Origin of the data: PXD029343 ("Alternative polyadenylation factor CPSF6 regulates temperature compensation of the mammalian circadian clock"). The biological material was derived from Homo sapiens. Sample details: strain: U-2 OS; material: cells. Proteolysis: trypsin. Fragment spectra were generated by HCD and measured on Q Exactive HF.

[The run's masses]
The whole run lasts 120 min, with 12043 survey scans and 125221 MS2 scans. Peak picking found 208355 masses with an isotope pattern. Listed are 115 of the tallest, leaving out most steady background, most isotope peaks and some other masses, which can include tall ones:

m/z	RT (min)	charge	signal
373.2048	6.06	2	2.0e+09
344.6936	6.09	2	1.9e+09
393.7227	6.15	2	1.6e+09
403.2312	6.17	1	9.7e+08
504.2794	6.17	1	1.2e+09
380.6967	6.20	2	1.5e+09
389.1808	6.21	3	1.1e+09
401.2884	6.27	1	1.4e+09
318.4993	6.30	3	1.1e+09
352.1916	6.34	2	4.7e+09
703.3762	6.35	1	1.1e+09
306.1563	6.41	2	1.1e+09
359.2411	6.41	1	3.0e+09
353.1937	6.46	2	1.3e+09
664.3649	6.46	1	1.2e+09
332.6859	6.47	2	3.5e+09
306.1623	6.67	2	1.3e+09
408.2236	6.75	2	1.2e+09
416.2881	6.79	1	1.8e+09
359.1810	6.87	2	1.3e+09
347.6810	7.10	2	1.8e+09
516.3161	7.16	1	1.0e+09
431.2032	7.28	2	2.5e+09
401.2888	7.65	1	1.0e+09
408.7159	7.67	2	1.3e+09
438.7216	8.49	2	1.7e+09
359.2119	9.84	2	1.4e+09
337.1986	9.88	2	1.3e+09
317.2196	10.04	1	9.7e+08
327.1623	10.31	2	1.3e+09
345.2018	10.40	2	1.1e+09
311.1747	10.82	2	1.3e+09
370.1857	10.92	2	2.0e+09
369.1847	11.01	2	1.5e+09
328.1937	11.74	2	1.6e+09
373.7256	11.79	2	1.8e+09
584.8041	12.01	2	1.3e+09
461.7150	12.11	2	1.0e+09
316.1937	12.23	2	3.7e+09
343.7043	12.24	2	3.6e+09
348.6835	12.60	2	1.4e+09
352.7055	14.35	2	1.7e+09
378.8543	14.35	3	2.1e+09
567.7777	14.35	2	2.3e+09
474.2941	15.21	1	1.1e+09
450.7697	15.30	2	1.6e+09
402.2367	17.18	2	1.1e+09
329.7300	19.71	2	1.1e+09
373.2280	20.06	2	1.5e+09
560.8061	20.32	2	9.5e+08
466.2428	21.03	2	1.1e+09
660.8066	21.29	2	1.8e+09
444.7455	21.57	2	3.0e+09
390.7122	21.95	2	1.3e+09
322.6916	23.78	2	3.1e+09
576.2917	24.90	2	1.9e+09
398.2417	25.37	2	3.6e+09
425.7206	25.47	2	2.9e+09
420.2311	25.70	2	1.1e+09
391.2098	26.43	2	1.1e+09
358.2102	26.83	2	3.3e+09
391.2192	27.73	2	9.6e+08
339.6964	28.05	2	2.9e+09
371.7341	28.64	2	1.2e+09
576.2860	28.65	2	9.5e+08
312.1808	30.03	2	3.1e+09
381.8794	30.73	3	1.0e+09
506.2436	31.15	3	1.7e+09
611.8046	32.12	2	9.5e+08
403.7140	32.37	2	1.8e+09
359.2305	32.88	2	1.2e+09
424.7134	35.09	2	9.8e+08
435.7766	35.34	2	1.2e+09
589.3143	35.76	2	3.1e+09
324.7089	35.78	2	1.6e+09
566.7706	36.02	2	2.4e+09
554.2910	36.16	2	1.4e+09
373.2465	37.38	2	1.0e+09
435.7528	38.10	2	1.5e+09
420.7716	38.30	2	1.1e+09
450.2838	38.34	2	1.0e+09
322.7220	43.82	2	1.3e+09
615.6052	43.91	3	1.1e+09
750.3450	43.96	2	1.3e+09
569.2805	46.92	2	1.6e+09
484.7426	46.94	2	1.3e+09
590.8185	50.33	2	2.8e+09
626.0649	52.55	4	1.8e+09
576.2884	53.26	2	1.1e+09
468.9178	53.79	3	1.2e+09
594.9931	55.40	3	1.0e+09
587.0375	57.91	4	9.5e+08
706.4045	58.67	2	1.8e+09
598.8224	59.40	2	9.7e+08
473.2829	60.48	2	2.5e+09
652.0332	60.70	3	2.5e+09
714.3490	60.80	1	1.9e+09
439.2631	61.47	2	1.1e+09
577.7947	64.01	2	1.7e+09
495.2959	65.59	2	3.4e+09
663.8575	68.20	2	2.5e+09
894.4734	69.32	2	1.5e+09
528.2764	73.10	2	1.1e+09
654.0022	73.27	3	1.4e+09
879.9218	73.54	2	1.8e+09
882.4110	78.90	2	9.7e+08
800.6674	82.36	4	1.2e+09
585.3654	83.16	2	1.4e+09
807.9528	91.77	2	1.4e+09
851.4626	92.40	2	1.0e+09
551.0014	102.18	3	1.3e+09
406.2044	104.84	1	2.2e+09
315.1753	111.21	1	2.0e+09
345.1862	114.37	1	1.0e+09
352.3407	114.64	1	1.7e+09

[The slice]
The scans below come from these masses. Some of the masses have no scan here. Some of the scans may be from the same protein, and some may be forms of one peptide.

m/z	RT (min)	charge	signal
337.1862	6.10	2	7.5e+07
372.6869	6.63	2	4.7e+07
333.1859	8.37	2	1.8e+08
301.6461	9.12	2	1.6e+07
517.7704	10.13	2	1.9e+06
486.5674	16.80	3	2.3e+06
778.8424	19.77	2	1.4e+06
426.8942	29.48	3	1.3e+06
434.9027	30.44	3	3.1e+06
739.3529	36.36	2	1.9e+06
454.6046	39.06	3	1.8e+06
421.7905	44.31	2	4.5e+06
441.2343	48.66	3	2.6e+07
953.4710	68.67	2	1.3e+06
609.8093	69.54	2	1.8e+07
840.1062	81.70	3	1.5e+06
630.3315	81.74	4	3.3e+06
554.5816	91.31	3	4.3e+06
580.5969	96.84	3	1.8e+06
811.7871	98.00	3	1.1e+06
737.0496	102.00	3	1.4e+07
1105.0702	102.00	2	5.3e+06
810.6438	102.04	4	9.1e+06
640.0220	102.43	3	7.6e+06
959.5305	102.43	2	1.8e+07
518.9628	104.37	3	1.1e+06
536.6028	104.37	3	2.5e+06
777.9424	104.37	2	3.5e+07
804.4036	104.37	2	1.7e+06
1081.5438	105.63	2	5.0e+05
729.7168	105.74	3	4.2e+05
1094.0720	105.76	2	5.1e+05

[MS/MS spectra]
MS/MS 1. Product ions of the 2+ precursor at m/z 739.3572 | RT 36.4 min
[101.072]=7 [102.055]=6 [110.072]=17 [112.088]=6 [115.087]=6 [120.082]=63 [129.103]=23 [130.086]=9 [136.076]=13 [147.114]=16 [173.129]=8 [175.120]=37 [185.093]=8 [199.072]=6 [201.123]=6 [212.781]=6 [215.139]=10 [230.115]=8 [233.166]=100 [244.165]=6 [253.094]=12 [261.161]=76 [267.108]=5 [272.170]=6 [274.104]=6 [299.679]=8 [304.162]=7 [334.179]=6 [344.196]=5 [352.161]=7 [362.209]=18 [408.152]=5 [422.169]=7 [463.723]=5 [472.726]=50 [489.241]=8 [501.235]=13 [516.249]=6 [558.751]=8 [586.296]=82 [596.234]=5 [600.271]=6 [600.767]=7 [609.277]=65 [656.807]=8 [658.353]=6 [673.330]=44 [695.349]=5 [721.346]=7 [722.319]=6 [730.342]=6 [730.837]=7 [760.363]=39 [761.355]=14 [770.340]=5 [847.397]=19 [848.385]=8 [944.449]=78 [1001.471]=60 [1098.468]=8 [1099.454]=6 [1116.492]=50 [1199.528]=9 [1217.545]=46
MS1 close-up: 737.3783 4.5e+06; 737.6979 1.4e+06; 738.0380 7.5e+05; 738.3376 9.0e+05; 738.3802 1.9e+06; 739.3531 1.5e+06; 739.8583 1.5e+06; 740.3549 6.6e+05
Match: unknown

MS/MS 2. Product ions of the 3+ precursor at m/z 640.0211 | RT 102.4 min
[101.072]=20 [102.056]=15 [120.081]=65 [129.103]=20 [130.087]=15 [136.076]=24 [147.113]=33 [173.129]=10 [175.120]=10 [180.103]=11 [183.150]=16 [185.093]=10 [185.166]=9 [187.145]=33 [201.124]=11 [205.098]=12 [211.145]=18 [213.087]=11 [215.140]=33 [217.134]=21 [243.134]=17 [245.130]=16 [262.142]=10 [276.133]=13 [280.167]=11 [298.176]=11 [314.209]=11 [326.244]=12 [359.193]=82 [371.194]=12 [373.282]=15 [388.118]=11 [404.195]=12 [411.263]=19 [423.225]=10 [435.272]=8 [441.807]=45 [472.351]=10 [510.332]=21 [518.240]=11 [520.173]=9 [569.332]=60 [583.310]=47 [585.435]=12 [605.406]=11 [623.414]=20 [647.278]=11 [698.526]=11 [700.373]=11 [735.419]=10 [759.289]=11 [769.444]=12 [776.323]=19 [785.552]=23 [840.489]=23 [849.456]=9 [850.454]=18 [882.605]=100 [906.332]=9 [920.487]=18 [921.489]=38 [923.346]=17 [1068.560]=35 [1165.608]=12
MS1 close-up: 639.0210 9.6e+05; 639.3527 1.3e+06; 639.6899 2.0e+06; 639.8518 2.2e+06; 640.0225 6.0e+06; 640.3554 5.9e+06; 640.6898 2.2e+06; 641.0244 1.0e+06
Match: FGAQNEEM[Oxidation]LPSILVLLK (prob. 0.99)
Peak identities: 101.072 = immonium Q, 102.056 = immonium E, 120.081 = immonium F, 129.103 = y1-H2O, 130.087 = y1-NH3, 147.113 = y1, 187.145 = y3^2, 205.098 = b2, 276.133 = b3, 280.167 = int. LPS-H2O, 298.176 = int. LPS, 314.209 = int. SIL, 326.244 = int. ILV, 373.282 = y3, 404.195 = b4, 411.263 = int. LPSI, 441.807 = y8^2, 472.351 = y4, 510.332 = int. PSILV, 518.240 = b5, 520.173 = int. NEEM[Oxidation], 585.435 = y5, 623.414 = int. PSILVL, 647.278 = b6, 698.526 = y6, 759.289 = b7-NH3, 776.323 = b7, 785.552 = y7, 882.605 = y8, 906.332 = b8-NH3

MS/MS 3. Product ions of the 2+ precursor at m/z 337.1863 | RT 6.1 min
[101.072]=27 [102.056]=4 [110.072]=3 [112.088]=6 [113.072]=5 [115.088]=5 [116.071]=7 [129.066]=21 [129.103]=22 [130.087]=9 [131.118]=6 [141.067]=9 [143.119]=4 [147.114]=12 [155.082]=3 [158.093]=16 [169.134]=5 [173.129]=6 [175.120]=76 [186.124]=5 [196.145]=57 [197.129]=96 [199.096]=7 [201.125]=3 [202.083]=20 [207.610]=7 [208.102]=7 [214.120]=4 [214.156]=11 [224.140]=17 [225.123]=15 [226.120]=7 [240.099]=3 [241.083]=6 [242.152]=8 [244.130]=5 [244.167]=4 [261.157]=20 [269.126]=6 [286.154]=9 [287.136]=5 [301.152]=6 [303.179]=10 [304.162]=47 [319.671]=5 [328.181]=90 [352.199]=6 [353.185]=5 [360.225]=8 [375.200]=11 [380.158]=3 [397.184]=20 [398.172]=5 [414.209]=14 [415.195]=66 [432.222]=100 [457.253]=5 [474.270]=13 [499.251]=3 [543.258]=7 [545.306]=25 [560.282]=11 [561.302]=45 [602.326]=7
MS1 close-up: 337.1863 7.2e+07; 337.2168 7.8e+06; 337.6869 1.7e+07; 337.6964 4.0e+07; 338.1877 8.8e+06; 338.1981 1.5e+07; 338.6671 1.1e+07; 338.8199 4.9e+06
Match: AGAVAER (prob. 0.99)
Peak identities: 101.072 = a2, 102.056 = immonium E, 112.088 = immonium R-NH3, 129.066 = b2, 158.093 = y1-NH3, 175.120 = y1, 242.152 = int. AVA, 286.154 = y2-H2O, 287.136 = y2-NH3, 304.162 = y2, 328.181 = prec-H2O^2, 352.199 = b5-H2O, 375.200 = y3, 474.270 = y4, 499.251 = b6, 545.306 = y5, 602.326 = y6

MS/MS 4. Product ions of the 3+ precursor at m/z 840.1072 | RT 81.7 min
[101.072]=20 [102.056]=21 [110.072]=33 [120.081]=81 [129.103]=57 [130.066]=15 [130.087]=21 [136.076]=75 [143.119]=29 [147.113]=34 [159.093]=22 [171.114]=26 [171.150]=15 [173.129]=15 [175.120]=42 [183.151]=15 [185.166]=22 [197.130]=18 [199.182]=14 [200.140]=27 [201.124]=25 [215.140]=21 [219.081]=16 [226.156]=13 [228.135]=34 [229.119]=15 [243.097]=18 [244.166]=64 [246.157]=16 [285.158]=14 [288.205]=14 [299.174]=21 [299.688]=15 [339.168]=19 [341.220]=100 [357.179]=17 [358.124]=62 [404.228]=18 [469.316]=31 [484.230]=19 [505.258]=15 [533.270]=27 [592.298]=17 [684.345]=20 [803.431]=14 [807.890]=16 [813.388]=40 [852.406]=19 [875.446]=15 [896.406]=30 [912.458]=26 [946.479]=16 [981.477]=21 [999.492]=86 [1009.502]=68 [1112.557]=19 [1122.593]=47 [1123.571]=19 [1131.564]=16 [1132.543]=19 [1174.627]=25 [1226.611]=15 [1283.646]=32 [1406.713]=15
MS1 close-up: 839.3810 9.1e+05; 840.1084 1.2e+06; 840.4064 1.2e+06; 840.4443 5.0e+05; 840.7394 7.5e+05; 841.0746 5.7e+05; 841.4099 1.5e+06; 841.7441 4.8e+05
Match: AVADHLSSDLILGNISVESLHGDR (prob. 0.99)
Peak identities: 102.056 = immonium E, 110.072 = immonium H, 143.119 = a2, 171.114 = b2, 175.120 = y1, 285.158 = int. LGN, 339.168 = b4-H2O, 357.179 = b4, 484.230 = y4, 505.258 = b10^2, 684.345 = y6, 803.431 = y15-NH3^2, 813.388 = y7, 896.406 = b9, 912.458 = y8, 981.477 = y9-H2O, 999.492 = y9, 1009.502 = b10, 1112.557 = y10, 1122.593 = b11, 1226.611 = y11, 1283.646 = y12, 1406.713 = b14

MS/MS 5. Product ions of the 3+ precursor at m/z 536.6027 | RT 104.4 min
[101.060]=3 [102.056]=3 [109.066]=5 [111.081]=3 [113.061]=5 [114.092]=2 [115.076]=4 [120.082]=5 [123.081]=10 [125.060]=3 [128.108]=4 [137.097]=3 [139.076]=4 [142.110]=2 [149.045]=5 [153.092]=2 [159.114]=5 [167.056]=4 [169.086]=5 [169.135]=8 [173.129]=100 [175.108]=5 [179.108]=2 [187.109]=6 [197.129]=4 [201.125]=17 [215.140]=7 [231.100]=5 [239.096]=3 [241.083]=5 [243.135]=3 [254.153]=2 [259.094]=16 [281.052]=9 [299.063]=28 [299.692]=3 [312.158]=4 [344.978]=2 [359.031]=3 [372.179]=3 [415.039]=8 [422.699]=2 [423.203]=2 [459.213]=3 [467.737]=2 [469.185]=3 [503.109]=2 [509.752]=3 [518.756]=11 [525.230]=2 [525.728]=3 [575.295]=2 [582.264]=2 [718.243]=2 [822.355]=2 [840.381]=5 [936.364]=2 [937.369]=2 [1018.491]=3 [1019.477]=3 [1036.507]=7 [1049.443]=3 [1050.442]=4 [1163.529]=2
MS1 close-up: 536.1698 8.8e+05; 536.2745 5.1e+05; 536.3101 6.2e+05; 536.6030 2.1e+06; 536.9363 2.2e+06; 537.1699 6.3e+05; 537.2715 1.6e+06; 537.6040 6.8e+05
Match: SLEELPVDIILASVG with an iron(III) ion in place of three protons (+52.911 Da) (unlocalised) (prob. 0.90)
Peak identities: 102.056 = immonium E, 173.129 = a2, 175.108 = y2, 201.125 = b2, 312.158 = b3-H2O, 372.179 = int. LEE, 459.213 = b4, 822.355 = y8-H2O, 840.381 = y8, 936.364 = b8, 937.369 = b8 M+1, 1018.491 = y10-H2O, 1036.507 = y10, 1049.443 = b9

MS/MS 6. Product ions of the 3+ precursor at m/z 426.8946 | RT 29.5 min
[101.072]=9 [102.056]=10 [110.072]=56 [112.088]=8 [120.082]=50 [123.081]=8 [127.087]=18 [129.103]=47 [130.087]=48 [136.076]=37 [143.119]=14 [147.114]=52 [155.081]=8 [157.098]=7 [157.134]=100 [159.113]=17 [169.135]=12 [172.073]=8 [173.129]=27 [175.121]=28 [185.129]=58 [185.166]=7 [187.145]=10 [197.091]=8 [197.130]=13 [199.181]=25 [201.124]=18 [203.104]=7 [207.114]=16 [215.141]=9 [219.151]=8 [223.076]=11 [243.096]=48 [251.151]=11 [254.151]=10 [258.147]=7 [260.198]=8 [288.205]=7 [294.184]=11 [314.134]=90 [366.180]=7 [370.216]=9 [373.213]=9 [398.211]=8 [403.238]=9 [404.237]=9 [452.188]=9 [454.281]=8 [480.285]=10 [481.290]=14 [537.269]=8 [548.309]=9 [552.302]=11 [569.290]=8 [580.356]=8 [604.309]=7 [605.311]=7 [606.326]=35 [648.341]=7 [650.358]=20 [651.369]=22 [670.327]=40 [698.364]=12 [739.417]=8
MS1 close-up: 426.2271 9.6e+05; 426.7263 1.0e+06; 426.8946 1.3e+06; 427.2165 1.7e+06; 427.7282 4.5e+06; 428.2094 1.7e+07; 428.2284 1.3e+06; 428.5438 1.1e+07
Match: HQADM[Oxidation]LLHGIK (prob. 0.70); alternatively LNTGDKLNEFK (prob. 0.05); alternatively something else (prob. 0.25)
Peak identities for the first candidate: 101.072 = immonium Q, 110.072 = immonium H, 129.103 = y1-H2O, 130.087 = y1-NH3, 147.114 = y1, 159.113 = y3^2, 260.198 = y2, 452.188 = b4, 454.281 = y4

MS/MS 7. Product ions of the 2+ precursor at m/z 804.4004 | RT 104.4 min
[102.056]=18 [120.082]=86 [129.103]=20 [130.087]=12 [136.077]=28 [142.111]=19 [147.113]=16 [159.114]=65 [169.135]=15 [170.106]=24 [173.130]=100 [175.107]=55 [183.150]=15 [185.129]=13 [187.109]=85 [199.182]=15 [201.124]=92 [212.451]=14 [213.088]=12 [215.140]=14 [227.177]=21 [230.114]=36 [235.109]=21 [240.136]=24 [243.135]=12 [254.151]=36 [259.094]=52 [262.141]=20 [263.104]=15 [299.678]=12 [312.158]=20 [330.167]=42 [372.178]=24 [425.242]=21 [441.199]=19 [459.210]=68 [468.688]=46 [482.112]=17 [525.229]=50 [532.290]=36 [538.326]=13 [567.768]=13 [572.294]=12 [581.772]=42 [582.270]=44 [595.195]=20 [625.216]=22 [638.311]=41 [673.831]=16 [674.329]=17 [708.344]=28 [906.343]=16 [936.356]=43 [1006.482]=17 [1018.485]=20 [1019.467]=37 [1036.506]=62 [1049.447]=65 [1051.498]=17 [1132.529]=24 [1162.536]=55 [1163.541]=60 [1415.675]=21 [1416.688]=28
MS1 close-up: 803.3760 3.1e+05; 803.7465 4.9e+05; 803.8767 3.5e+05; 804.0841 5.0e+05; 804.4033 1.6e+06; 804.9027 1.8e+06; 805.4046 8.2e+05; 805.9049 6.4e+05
Same neutral mass as scan 5, at another charge and at about the same time. The peaks in common include scan 5's b2, b4, b8, b9 and y2.
Match: SLEELPVDIILASVG, carrying an iron(III) ion in place of three protons (+52.911 Da) at an undetermined site (prob. 0.90)
Peak identities: 102.056 = immonium E, 173.130 = a2, 175.107 = y2, 201.124 = b2, 262.141 = y3, 312.158 = b3-H2O, 330.167 = b3, 372.178 = int. LEE, 441.199 = b4-H2O, 459.210 = b4, 572.294 = b5, 936.356 = b8, 1018.485 = y10-H2O, 1049.447 = b9, 1162.536 = b10, 1163.541 = b10 M+1, 1415.675 = b13-H2O, 1416.688 = b13-H2O M+1

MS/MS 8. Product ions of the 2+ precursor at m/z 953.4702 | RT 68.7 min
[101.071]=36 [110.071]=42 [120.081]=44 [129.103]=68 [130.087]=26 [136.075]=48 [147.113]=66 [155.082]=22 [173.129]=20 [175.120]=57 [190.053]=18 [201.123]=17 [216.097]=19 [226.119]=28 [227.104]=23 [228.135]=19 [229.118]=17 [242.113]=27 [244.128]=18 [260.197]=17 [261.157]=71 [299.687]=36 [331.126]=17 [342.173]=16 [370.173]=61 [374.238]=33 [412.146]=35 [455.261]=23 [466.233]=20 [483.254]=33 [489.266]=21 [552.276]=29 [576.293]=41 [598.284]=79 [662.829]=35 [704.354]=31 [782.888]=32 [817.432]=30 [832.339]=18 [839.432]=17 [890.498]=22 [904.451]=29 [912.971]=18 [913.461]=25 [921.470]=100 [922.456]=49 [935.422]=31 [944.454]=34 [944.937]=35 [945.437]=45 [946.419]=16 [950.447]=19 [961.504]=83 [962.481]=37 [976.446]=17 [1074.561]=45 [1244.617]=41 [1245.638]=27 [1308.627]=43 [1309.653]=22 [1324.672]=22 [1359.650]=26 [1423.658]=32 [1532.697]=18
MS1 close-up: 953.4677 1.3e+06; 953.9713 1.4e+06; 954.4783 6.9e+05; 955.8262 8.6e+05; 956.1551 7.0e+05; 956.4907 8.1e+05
Match: PGSQLDSM[Oxidation]LGSLQSDLNK (prob. 0.99)
Peak identities: 101.071 = immonium Q, 129.103 = y1-H2O, 130.087 = y1-NH3, 147.113 = y1, 155.082 = b2, 173.129 = int. SL-CO, 201.123 = int. SL, 216.097 = int. SQ, 228.135 = int. LN, 229.118 = int. LD, 242.113 = b3, 244.128 = y2-NH3, 261.157 = y2, 331.126 = int. QSD, 370.173 = b4, 374.238 = y3, 455.261 = a5, 466.233 = b5-NH3, 483.254 = b5, 489.266 = y4, 576.293 = y5, 598.284 = b6, 704.354 = y6, 817.432 = y7, 832.339 = b8, 944.454 = prec-H2O^2, 944.937 = prec-NH3^2, 945.437 = b9, 961.504 = y9, 1074.561 = y10, 1308.627 = y12, 1423.658 = y13, 1532.697 = b15

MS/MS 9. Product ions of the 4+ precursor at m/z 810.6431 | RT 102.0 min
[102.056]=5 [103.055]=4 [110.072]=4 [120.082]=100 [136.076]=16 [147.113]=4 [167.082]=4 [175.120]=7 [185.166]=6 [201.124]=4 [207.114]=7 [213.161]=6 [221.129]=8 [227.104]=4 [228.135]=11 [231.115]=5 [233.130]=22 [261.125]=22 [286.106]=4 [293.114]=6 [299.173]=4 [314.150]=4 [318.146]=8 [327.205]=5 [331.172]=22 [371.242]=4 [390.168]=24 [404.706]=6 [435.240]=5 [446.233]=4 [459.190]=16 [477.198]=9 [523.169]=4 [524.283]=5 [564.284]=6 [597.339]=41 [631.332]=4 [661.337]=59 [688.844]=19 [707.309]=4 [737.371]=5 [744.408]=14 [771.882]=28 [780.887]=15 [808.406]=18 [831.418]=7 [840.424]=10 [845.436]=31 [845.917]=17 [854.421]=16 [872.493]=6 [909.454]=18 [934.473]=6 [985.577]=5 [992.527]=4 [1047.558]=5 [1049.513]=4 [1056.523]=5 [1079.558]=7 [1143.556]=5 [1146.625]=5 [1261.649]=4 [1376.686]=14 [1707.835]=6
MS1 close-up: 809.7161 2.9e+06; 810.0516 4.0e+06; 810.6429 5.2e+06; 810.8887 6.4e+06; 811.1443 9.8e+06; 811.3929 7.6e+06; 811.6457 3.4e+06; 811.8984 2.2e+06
Match: LNVFHWHLVDDPSFPYESFTFPELM[Oxidation]R (prob. 0.99)
Peak identities: 102.056 = immonium E, 110.072 = immonium H, 120.082 = immonium F, 136.076 = immonium Y, 175.120 = y1, 185.166 = int. LV-CO, 213.161 = int. LV, 227.104 = int. PE, 228.135 = b2, 233.130 = int. PY-CO, 261.125 = int. PY, 293.114 = int. YE, 299.173 = y5-CH4SO^2, 327.205 = b3, 331.172 = y5^2, 371.242 = y3-CH4SO, 390.168 = int. PYE, 404.706 = y6^2, 435.240 = y3, 477.198 = int. PYES, 524.283 = b8^2, 564.284 = y4, 597.339 = y5-CH4SO, 631.332 = b10^2, 661.337 = y5, 688.844 = b11^2, 737.371 = b12^2, 744.408 = y6-CH4SO, 771.882 = b13-H2O^2, 780.887 = b13^2, 808.406 = y6, 854.421 = b14^2, 909.454 = y7, 934.473 = b7, 992.527 = y8-CH4SO, 1047.558 = b8, 1056.523 = y8, 1079.558 = y9-CH4SO, 1143.556 = y9, 1146.625 = b9, 1261.649 = b10, 1376.686 = b11, 1707.835 = b14

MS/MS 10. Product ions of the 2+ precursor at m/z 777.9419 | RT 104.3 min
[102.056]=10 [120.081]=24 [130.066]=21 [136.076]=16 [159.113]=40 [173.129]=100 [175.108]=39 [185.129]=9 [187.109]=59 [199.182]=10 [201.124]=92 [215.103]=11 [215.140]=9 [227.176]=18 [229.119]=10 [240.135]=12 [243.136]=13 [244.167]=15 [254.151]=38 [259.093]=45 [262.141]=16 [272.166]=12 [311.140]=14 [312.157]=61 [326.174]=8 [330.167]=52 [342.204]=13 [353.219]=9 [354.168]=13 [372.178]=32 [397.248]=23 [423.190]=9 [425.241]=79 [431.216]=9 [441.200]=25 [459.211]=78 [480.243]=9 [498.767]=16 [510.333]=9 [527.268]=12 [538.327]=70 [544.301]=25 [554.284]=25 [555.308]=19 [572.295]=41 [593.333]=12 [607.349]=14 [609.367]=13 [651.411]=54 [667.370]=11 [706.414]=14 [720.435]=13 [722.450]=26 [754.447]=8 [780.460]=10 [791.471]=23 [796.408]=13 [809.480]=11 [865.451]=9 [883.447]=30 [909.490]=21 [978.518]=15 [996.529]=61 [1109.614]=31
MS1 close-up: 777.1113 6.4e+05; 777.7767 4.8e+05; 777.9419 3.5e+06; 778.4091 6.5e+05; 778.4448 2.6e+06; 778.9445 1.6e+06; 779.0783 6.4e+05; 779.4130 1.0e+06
Against scan 7, this peptide measures about 52.92 Da lighter. Shared peaks include that scan's b2, b3, b4, b5, y2 and y3. Moved by the same mass: that scan's b8 to 883.447, b9 to 996.529, b10 to 1109.614.
Match: SLEELPVDIILASVG (prob. 0.99)
Peak identities: 102.056 = immonium E, 159.113 = int. SV-CO, 173.129 = a2, 175.108 = y2, 185.129 = int. LA, 187.109 = int. SV, 199.182 = int. II-CO, 201.124 = b2, 215.103 = int. VD, 215.140 = int. LE-CO, 227.176 = int. II, 229.119 = int. DI, 243.136 = int. LE, 259.093 = int. EE, 262.141 = y3, 312.157 = b3-H2O, 330.167 = b3, 342.204 = int. DII, 354.168 = int. LEE-H2O, 372.178 = int. LEE, 425.241 = int. LPVD, 431.216 = a4, 441.200 = b4-H2O, 459.211 = b4, 538.327 = int. PVDII, 544.301 = a5, 554.284 = b5-H2O, 572.295 = b5, 651.411 = int. PVDIIL, 883.447 = b8, 978.518 = b9-H2O, 996.529 = b9, 1109.614 = b10

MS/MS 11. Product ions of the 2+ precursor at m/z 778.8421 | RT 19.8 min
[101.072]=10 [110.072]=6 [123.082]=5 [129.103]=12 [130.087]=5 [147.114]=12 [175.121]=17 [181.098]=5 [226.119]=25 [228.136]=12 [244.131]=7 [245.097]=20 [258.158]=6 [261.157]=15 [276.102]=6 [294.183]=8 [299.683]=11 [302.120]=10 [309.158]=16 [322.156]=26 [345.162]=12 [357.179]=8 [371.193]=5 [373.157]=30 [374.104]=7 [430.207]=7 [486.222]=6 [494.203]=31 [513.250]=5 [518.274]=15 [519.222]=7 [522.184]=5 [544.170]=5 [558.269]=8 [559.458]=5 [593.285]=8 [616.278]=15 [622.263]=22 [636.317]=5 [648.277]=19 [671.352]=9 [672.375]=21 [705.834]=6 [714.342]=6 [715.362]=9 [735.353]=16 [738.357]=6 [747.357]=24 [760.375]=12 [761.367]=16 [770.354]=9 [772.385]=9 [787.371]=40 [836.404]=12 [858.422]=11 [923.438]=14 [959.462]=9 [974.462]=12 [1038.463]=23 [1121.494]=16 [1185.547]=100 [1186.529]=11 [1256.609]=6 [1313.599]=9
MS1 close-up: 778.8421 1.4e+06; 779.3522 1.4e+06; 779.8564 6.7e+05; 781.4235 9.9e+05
Match: GSVQM[Oxidation]DSTLQGDM[Oxidation]R (prob. 0.99)
Peak identities: 101.072 = immonium Q, 175.121 = y1, 226.119 = b3-H2O, 244.131 = b3, 258.158 = y2-CH4SO, 322.156 = y2, 430.207 = y4-CH4SO, 494.203 = y4, 519.222 = b5, 558.269 = y5-CH4SO, 622.263 = y5, 648.277 = y11-H2O^2, 671.352 = y6-CH4SO, 735.353 = y6, 836.404 = y7, 923.438 = y8, 974.462 = y9-CH4SO, 1038.463 = y9, 1121.494 = y10-CH4SO
Probable co-eluting peptide: M[Oxidation]PGAPETAPGDGAGASR/2 at m/z 779.36, with 245.097 = b2, 302.120 = b3, 373.157 = b4, 518.274 = y6, 959.462 = y11

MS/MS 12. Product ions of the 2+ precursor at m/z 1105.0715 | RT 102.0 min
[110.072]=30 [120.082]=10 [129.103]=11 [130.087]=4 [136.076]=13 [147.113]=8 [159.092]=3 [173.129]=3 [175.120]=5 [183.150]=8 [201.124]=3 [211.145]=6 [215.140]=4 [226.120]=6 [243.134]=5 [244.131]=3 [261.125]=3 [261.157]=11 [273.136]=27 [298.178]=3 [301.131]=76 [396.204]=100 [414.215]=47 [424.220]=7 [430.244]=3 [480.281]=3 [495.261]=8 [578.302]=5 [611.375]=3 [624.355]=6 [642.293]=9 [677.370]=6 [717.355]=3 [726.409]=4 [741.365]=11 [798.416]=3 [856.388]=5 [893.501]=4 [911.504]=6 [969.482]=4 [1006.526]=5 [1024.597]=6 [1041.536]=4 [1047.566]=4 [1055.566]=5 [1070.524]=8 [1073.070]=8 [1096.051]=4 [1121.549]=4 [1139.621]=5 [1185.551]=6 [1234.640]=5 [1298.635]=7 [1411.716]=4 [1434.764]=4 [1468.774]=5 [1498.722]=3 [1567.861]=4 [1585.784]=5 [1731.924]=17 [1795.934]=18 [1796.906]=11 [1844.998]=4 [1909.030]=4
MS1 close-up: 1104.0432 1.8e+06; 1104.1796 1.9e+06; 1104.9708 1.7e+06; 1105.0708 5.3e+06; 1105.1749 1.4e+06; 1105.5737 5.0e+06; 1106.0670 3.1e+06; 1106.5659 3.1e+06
Match: HYLPLSSILDTLDVM[Oxidation]AYNK (prob. 0.99)
Peak identities: 110.072 = immonium H, 129.103 = y1-H2O, 130.087 = y1-NH3, 136.076 = immonium Y, 147.113 = y1, 173.129 = int. LS-CO, 183.150 = int. LP-CO, 201.124 = int. LS, 211.145 = int. LP, 215.140 = int. TL, 244.131 = y2-NH3, 261.157 = y2, 273.136 = a2, 298.178 = int. PLS, 301.131 = b2, 396.204 = b3-H2O, 414.215 = b3, 424.220 = y3, 495.261 = y4, 611.375 = int. PLSSIL, 624.355 = b5, 642.293 = y5, 677.370 = b12^2, 741.365 = y6, 798.416 = b7, 856.388 = y7, 893.501 = b8-H2O, 911.504 = b8, 969.482 = y8, 1006.526 = y9-CH4SO, 1024.597 = b9, 1070.524 = y9, 1073.070 = prec-CH4SO^2, 1096.051 = prec-H2O^2, 1121.549 = y10-CH4SO, 1139.621 = b10, 1185.551 = y10, 1234.640 = y11-CH4SO, 1298.635 = y11, 1411.716 = y12, 1468.774 = b13, 1567.861 = b14, 1585.784 = y14, 1731.924 = y16-CH4SO, 1795.934 = y16, 1844.998 = y17-CH4SO, 1909.030 = y17

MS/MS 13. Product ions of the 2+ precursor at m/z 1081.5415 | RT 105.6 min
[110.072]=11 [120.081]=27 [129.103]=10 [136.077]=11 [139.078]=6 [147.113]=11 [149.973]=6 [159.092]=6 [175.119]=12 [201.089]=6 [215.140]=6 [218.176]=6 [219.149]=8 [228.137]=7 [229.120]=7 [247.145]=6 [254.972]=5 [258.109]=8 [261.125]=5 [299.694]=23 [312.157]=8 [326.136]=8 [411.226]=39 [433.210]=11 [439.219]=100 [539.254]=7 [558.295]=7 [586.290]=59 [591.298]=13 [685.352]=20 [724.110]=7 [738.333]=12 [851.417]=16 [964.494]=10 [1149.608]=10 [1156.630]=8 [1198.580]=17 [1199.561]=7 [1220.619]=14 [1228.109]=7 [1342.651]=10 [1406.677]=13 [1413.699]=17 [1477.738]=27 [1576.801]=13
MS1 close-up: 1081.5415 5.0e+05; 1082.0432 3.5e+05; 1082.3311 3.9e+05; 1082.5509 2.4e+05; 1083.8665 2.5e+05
Match: [Gln->pyro-Glu]-QDVIFVADAANAILM[Oxidation]SLEDK (prob. 0.99)
Peak identities: 120.081 = immonium F, 129.103 = y1-H2O, 147.113 = y1, 219.149 = int. FV-CO, 247.145 = int. FV, 258.109 = int. ADA, 261.125 = int. LM[Oxidation], 326.136 = b3, 411.226 = a4, 433.210 = int. FVAD, 439.219 = b4, 558.295 = a5, 586.290 = b5, 591.298 = y5, 685.352 = b6, 738.333 = y6, 851.417 = y7, 964.494 = y8, 1198.580 = b12, 1220.619 = y11, 1406.677 = y13, 1477.738 = y14, 1576.801 = y15

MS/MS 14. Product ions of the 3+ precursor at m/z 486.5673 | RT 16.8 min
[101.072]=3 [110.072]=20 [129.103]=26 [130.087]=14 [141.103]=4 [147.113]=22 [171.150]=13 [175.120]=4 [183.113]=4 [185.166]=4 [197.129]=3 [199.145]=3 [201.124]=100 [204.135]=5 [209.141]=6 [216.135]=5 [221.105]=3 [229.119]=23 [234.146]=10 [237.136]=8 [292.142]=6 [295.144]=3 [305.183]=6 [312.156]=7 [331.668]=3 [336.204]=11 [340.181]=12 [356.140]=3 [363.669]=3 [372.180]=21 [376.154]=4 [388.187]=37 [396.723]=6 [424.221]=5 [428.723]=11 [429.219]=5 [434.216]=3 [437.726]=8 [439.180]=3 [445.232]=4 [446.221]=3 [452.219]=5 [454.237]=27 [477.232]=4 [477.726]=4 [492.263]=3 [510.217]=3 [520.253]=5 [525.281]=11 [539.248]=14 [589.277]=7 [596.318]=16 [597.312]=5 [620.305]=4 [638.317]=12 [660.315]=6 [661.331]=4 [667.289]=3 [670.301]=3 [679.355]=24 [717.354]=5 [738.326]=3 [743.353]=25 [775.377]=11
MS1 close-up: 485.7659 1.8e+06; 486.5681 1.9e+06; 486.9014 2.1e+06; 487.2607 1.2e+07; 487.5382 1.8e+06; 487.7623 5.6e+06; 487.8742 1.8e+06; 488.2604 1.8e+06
Match: HM[Oxidation]GSIQAPTGDTAR (prob. 0.90)
Peak identities: 101.072 = immonium Q, 110.072 = immonium H, 175.120 = y1, 221.105 = b2-CH4SO, 620.305 = y6, 670.301 = b6, 717.354 = y7

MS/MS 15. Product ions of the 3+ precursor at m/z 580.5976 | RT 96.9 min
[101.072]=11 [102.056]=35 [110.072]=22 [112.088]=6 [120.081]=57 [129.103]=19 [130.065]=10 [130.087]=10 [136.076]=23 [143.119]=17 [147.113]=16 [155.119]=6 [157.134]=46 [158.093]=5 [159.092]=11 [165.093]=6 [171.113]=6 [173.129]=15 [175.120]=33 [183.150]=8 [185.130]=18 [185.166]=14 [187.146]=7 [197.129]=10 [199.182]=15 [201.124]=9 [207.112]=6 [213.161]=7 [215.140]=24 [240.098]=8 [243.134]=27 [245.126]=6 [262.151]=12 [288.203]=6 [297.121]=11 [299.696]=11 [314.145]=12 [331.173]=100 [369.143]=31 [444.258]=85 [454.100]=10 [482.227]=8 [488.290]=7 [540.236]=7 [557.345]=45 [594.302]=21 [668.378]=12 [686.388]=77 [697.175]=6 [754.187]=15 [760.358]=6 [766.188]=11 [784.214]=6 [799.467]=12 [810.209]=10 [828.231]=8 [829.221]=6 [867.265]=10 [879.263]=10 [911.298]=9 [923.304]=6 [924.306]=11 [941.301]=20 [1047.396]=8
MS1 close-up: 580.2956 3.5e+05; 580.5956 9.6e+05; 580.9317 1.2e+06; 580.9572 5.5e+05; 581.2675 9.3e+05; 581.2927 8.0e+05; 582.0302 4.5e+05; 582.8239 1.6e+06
Match: none found

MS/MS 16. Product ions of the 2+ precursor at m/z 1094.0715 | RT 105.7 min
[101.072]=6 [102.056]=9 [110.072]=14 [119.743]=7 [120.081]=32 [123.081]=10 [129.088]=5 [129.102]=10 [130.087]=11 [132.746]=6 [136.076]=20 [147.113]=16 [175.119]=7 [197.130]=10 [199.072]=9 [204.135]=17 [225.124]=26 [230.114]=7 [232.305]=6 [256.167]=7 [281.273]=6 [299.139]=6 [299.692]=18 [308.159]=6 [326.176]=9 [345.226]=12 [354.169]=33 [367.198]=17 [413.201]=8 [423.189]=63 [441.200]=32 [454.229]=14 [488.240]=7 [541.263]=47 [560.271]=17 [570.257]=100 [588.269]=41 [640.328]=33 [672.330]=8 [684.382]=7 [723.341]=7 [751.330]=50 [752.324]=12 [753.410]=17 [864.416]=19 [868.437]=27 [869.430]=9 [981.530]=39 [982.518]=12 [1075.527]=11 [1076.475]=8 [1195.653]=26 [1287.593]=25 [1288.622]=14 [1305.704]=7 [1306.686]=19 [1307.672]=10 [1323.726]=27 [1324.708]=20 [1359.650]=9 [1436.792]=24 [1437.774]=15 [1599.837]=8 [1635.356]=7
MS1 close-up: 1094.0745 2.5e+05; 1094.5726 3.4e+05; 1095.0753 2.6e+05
Match: [Gln->pyro-Glu]-QLESFYIQTLLDIVSSYGK (prob. 0.99)
Peak identities: 101.072 = immonium Q, 102.056 = immonium E, 120.081 = immonium F, 129.102 = y1-H2O, 130.087 = y1-NH3, 136.076 = immonium Y, 147.113 = y1, 197.130 = a2, 204.135 = y2, 225.124 = b2, 230.114 = int. QT, 326.176 = a3, 354.169 = b3, 367.198 = y3, 413.201 = a4, 423.189 = b4-H2O, 441.200 = b4, 454.229 = y4, 541.263 = y5, 560.271 = a5, 570.257 = b5-H2O, 588.269 = b5, 640.328 = y6, 723.341 = a6, 751.330 = b6, 753.410 = y7, 864.416 = b7, 868.437 = y8, 981.530 = y9, 1075.527 = b9-H2O, 1195.653 = y11, 1305.704 = y12-H2O, 1306.686 = y12-NH3, 1323.726 = y12, 1436.792 = y13

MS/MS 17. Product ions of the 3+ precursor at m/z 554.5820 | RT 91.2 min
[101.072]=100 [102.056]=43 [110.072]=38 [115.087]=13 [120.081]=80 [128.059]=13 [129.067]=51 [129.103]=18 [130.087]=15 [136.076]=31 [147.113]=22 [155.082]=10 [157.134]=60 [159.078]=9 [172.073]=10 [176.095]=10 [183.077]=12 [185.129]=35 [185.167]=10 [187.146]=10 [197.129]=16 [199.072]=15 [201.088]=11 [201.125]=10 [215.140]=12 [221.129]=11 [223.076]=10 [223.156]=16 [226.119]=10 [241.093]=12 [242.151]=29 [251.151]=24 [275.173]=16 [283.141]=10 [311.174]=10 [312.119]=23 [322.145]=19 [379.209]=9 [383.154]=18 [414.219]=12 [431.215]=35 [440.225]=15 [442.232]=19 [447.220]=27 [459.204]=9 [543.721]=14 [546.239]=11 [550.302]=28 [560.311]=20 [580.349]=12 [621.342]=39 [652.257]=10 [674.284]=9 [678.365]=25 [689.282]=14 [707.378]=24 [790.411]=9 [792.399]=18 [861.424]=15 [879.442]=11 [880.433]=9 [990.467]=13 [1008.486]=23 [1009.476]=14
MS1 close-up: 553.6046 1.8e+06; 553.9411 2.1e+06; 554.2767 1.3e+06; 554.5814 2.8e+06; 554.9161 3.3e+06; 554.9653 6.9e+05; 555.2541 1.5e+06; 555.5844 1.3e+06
Match: unassigned

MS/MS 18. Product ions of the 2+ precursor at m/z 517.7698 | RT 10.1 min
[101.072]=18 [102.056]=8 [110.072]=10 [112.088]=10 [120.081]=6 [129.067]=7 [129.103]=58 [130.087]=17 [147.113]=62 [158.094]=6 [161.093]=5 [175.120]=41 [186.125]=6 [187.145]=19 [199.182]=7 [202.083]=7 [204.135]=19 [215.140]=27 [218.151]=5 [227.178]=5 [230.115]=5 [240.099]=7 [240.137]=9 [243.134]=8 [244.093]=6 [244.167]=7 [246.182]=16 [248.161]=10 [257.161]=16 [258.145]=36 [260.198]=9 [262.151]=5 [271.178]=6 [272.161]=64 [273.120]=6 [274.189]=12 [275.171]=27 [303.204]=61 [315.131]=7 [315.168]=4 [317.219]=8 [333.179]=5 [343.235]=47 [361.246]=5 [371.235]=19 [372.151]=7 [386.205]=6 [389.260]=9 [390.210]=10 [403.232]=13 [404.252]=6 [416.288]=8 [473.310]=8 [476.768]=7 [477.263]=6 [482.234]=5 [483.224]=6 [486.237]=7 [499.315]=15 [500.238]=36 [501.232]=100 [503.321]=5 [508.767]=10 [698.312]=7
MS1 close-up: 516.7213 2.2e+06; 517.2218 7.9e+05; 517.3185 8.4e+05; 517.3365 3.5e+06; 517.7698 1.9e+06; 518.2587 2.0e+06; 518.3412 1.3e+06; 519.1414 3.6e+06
Match: QQQM[Oxidation]AALTK (prob. 0.99)
Peak identities: 101.072 = a1, 129.103 = y1-H2O, 130.087 = y1-NH3, 147.113 = y1, 240.099 = b2-NH3, 248.161 = y2, 343.235 = y3-H2O, 361.246 = y3, 503.321 = y5, 508.767 = prec-H2O^2

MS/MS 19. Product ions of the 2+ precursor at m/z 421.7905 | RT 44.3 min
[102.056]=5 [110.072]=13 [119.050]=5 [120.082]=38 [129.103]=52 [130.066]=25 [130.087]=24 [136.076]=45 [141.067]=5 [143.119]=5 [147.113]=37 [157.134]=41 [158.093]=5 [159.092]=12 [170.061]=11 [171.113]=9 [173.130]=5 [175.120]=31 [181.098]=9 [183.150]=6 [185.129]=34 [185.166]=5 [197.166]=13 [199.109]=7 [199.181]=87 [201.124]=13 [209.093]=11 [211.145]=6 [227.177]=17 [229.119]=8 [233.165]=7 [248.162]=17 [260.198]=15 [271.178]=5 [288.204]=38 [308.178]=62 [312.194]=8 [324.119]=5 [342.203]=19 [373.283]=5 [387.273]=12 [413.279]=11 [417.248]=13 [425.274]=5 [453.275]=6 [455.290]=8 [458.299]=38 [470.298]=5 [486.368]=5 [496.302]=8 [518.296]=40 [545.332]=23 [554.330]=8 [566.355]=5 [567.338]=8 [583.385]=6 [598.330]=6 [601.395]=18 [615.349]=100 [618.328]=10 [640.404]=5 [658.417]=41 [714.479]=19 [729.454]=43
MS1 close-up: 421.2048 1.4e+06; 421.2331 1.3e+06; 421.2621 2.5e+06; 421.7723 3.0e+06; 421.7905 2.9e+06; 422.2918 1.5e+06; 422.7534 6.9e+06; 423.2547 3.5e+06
Match: KIDILLK (prob. 0.75); alternatively DLIKILK (prob. 0.05); alternatively KVLELLK (prob. 0.05)
Peak identities for the first candidate: 129.103 = y1-H2O, 130.087 = y1-NH3, 147.113 = y1, 260.198 = y2, 373.283 = y3, 413.279 = prec-NH3^2, 453.275 = b4-NH3, 470.298 = b4, 486.368 = y4, 566.355 = b5-NH3, 583.385 = b5, 601.395 = y5, 714.479 = y6

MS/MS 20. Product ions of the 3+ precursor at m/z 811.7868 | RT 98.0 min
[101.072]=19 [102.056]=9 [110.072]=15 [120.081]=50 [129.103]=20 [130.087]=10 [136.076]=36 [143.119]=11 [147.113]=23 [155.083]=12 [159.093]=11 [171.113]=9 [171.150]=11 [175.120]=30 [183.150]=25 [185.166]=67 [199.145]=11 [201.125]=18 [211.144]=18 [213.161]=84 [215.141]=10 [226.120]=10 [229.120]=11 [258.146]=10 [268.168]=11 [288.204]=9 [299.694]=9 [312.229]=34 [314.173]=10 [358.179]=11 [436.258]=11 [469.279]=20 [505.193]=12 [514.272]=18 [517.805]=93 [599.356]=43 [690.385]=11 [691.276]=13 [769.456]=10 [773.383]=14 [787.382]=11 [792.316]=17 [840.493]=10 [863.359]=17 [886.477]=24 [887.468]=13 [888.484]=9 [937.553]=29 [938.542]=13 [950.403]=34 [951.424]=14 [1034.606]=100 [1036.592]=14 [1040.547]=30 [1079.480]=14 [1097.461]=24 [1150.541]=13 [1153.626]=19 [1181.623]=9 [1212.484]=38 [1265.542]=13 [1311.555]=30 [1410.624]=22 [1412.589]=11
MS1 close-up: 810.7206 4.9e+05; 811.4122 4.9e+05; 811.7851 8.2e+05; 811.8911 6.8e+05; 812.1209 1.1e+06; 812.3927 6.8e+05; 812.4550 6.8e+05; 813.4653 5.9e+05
Match: LVGGADLM[Oxidation]LPGLVM[Oxidation]PPAGLPQVQK (prob. 0.99)
Peak identities: 101.072 = immonium Q, 129.103 = y1-H2O, 130.087 = y1-NH3, 143.119 = int. GL-CO, 147.113 = y1, 155.083 = int. PG, 171.113 = int. GL, 183.150 = int. LP-CO, 185.166 = a2, 201.125 = int. DL-CO, 211.144 = int. LP, 213.161 = b2, 226.120 = int. PQ, 229.120 = int. DL, 258.146 = y2-NH3, 268.168 = int. LPG, 358.179 = int. M[Oxidation]LP, 436.258 = int. PPAGL, 469.279 = y9^2, 514.272 = int. PGLVM[Oxidation], 517.805 = y10^2, 599.356 = y5, 769.456 = y7, 773.383 = b8, 840.493 = y8, 886.477 = b9, 937.553 = y9, 1034.606 = y10, 1040.547 = b11, 1153.626 = b12, 1181.623 = y11

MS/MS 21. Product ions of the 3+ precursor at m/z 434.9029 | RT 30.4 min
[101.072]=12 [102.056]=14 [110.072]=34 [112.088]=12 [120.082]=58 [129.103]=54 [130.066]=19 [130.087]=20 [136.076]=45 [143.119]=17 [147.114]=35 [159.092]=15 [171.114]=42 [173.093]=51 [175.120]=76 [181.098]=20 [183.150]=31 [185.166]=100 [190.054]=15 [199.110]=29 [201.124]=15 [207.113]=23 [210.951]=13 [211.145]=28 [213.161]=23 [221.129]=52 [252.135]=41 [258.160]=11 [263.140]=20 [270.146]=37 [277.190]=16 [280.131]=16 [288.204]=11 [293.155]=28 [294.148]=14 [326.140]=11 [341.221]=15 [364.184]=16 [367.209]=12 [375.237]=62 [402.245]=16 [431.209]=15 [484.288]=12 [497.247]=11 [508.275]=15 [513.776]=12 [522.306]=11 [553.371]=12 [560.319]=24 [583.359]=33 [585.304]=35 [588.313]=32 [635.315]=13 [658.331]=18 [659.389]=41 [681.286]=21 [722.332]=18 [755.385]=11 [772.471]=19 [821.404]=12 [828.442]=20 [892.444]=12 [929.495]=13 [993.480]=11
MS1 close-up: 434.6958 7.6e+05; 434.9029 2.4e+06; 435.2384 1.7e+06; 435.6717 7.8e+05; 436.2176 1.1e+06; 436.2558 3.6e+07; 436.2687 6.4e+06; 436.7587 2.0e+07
Match: LVPTAVYQHM[Oxidation]K (prob. 0.99)
Peak identities: 101.072 = immonium Q, 110.072 = immonium H, 129.103 = y1-H2O, 130.087 = y1-NH3, 136.076 = immonium Y, 147.114 = y1, 185.166 = a2, 213.161 = b2, 252.135 = int. PTA-H2O, 270.146 = int. PTA, 294.148 = y2, 364.184 = y9^3, 367.209 = y3-CH4SO, 431.209 = y3, 497.247 = y8^2, 658.331 = y5-CH4SO, 722.332 = y5, 821.404 = y6, 828.442 = y7-CH4SO, 892.444 = y7, 993.480 = y8

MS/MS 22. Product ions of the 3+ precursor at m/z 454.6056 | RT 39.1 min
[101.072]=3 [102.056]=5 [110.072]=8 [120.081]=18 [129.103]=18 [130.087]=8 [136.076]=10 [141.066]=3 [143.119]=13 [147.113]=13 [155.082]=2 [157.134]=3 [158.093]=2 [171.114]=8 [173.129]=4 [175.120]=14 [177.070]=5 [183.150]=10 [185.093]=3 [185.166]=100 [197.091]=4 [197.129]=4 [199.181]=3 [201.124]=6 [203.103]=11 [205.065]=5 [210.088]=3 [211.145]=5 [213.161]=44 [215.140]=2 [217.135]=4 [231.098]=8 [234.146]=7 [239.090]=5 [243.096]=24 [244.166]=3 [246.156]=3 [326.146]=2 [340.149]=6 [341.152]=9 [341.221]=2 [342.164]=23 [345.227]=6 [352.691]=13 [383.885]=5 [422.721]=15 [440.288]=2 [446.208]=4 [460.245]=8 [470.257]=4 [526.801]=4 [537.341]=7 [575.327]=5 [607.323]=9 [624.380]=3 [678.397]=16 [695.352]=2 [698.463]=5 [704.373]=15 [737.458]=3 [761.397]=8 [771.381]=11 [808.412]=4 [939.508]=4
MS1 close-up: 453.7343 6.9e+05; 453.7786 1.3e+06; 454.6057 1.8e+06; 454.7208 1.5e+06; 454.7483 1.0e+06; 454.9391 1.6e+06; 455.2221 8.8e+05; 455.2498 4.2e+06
Match: LVPLNQNHLVSK (prob. 0.99)
Peak identities: 101.072 = immonium Q, 110.072 = immonium H, 129.103 = y1-H2O, 130.087 = y1-NH3, 147.113 = y1, 185.166 = a2, 213.161 = b2, 215.140 = y4-NH3^2, 234.146 = y2, 383.885 = y10^3, 470.257 = y8^2, 526.801 = y9^2, 537.341 = b5, 575.327 = y10^2, 939.508 = y8

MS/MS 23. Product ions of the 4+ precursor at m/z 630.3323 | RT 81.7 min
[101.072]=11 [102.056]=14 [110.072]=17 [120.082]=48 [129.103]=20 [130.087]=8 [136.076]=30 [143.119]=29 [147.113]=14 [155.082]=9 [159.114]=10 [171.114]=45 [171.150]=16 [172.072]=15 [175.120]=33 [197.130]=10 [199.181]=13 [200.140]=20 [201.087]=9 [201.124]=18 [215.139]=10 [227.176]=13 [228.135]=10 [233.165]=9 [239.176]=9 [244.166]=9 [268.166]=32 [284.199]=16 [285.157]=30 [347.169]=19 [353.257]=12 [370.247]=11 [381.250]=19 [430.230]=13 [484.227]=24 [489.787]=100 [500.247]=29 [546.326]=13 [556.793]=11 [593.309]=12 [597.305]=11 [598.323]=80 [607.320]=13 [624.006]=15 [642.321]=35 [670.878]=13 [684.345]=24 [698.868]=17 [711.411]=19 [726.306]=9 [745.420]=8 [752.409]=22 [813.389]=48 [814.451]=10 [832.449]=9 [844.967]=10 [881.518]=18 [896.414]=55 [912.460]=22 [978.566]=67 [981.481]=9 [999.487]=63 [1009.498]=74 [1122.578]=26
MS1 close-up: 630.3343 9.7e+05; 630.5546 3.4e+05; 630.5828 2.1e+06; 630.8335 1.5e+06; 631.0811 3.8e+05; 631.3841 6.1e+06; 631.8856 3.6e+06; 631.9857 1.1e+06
Same neutral mass as scan 4, at another charge and at about the same time. The peaks in common include that scan's b10, b11, y1, y4, y6, y7, y8 and y9.
Match: AVADHLSSDLILGNISVESLHGDR (prob. 0.99)
Peak identities: 102.056 = immonium E, 110.072 = immonium H, 143.119 = a2, 171.114 = b2, 172.072 = int. GN, 175.120 = y1, 199.181 = int. LI-CO, 200.140 = int. NI-CO, 201.124 = int. LS, 227.176 = int. LI, 228.135 = int. NI, 284.199 = int. ILG, 285.157 = int. LGN, 347.169 = y3, 484.227 = y4, 500.247 = y9^2, 556.793 = y10^2, 607.320 = b6, 642.321 = y12^2, 684.345 = y6, 698.868 = y13^2, 813.389 = y7, 896.414 = b9, 912.460 = y8, 981.481 = y9-H2O, 999.487 = y9, 1009.498 = b10, 1122.578 = b11

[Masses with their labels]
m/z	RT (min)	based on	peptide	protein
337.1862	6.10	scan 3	AGAVAER	HEXA
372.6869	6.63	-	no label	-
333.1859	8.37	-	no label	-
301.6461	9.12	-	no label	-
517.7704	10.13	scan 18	QQQM[Oxidation]AALTK	SMCHD1
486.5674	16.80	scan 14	HM[Oxidation]GSIQAPTGDTAR	HEATR6
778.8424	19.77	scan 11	GSVQM[Oxidation]DSTLQGDM[Oxidation]R	EIF2D
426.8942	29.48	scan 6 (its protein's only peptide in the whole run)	HQADM[Oxidation]LLHGIK (uncertain)	FAM118A, if the peptide is right (rests on one peptide)
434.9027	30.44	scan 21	LVPTAVYQHM[Oxidation]K	PHIP
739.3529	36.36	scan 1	no label	-
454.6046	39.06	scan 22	LVPLNQNHLVSK	HEATR6
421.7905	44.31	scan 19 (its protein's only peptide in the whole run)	KIDILLK (uncertain)	ATG12, if the peptide is right (rests on one peptide)
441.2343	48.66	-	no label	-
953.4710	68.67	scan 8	PGSQLDSM[Oxidation]LGSLQSDLNK	PXN
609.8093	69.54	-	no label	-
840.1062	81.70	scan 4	AVADHLSSDLILGNISVESLHGDR	DDX43
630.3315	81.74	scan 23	AVADHLSSDLILGNISVESLHGDR	DDX43
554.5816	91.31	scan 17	no label	-
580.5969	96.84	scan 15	no label	-
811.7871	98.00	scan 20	LVGGADLM[Oxidation]LPGLVM[Oxidation]PPAGLPQVQK	EIF2D
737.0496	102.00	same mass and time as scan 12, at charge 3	HYLPLSSILDTLDVM[Oxidation]AYNK	HEXA
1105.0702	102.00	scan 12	HYLPLSSILDTLDVM[Oxidation]AYNK	HEXA
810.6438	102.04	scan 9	LNVFHWHLVDDPSFPYESFTFPELM[Oxidation]R	HEXA
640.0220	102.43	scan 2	FGAQNEEM[Oxidation]LPSILVLLK	COPG1
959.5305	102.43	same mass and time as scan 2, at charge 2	FGAQNEEM[Oxidation]LPSILVLLK	COPG1
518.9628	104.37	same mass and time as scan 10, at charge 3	SLEELPVDIILASVG	COPG1
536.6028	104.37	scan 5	SLEELPVDIILASVG + an iron(III) ion in place of three protons (+52.911 Da) (site open)	COPG1
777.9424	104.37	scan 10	SLEELPVDIILASVG	COPG1
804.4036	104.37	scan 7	SLEELPVDIILASVG plus an iron(III) ion in place of three protons (+52.911 Da), site not determined	COPG1
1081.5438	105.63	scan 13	[Gln->pyro-Glu]-QDVIFVADAANAILM[Oxidation]SLEDK	HEATR6
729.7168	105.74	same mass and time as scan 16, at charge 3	[Gln->pyro-Glu]-QLESFYIQTLLDIVSSYGK	HEXA
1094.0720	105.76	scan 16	[Gln->pyro-Glu]-QLESFYIQTLLDIVSSYGK	HEXA

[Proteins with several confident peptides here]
- Scans 2, 5, 7 and 10: 2 peptides of Coatomer subunit gamma-1 (COPG1, Q9Y678). These scans cover residues 498-514 and 860-874 of its 874 residues.
- Scans 3, 9, 12 and 16: 4 peptides of Beta-hexosaminidase subunit alpha (HEXA, P06865). These scans cover residues 179-223, 350-368 and 477-483 of its 529 residues.
- Scans 11 and 20: 2 peptides of Eukaryotic translation initiation factor 2D (EIF2D, P41214). These scans cover residues 106-129 and 203-216 of its 584 residues.
- Scans 13, 14 and 22: 3 peptides of HEAT repeat-containing protein 6 (HEATR6, Q6AI08). These scans cover residues 85-96, 849-868 and 1138-1151 of its 1181 residues.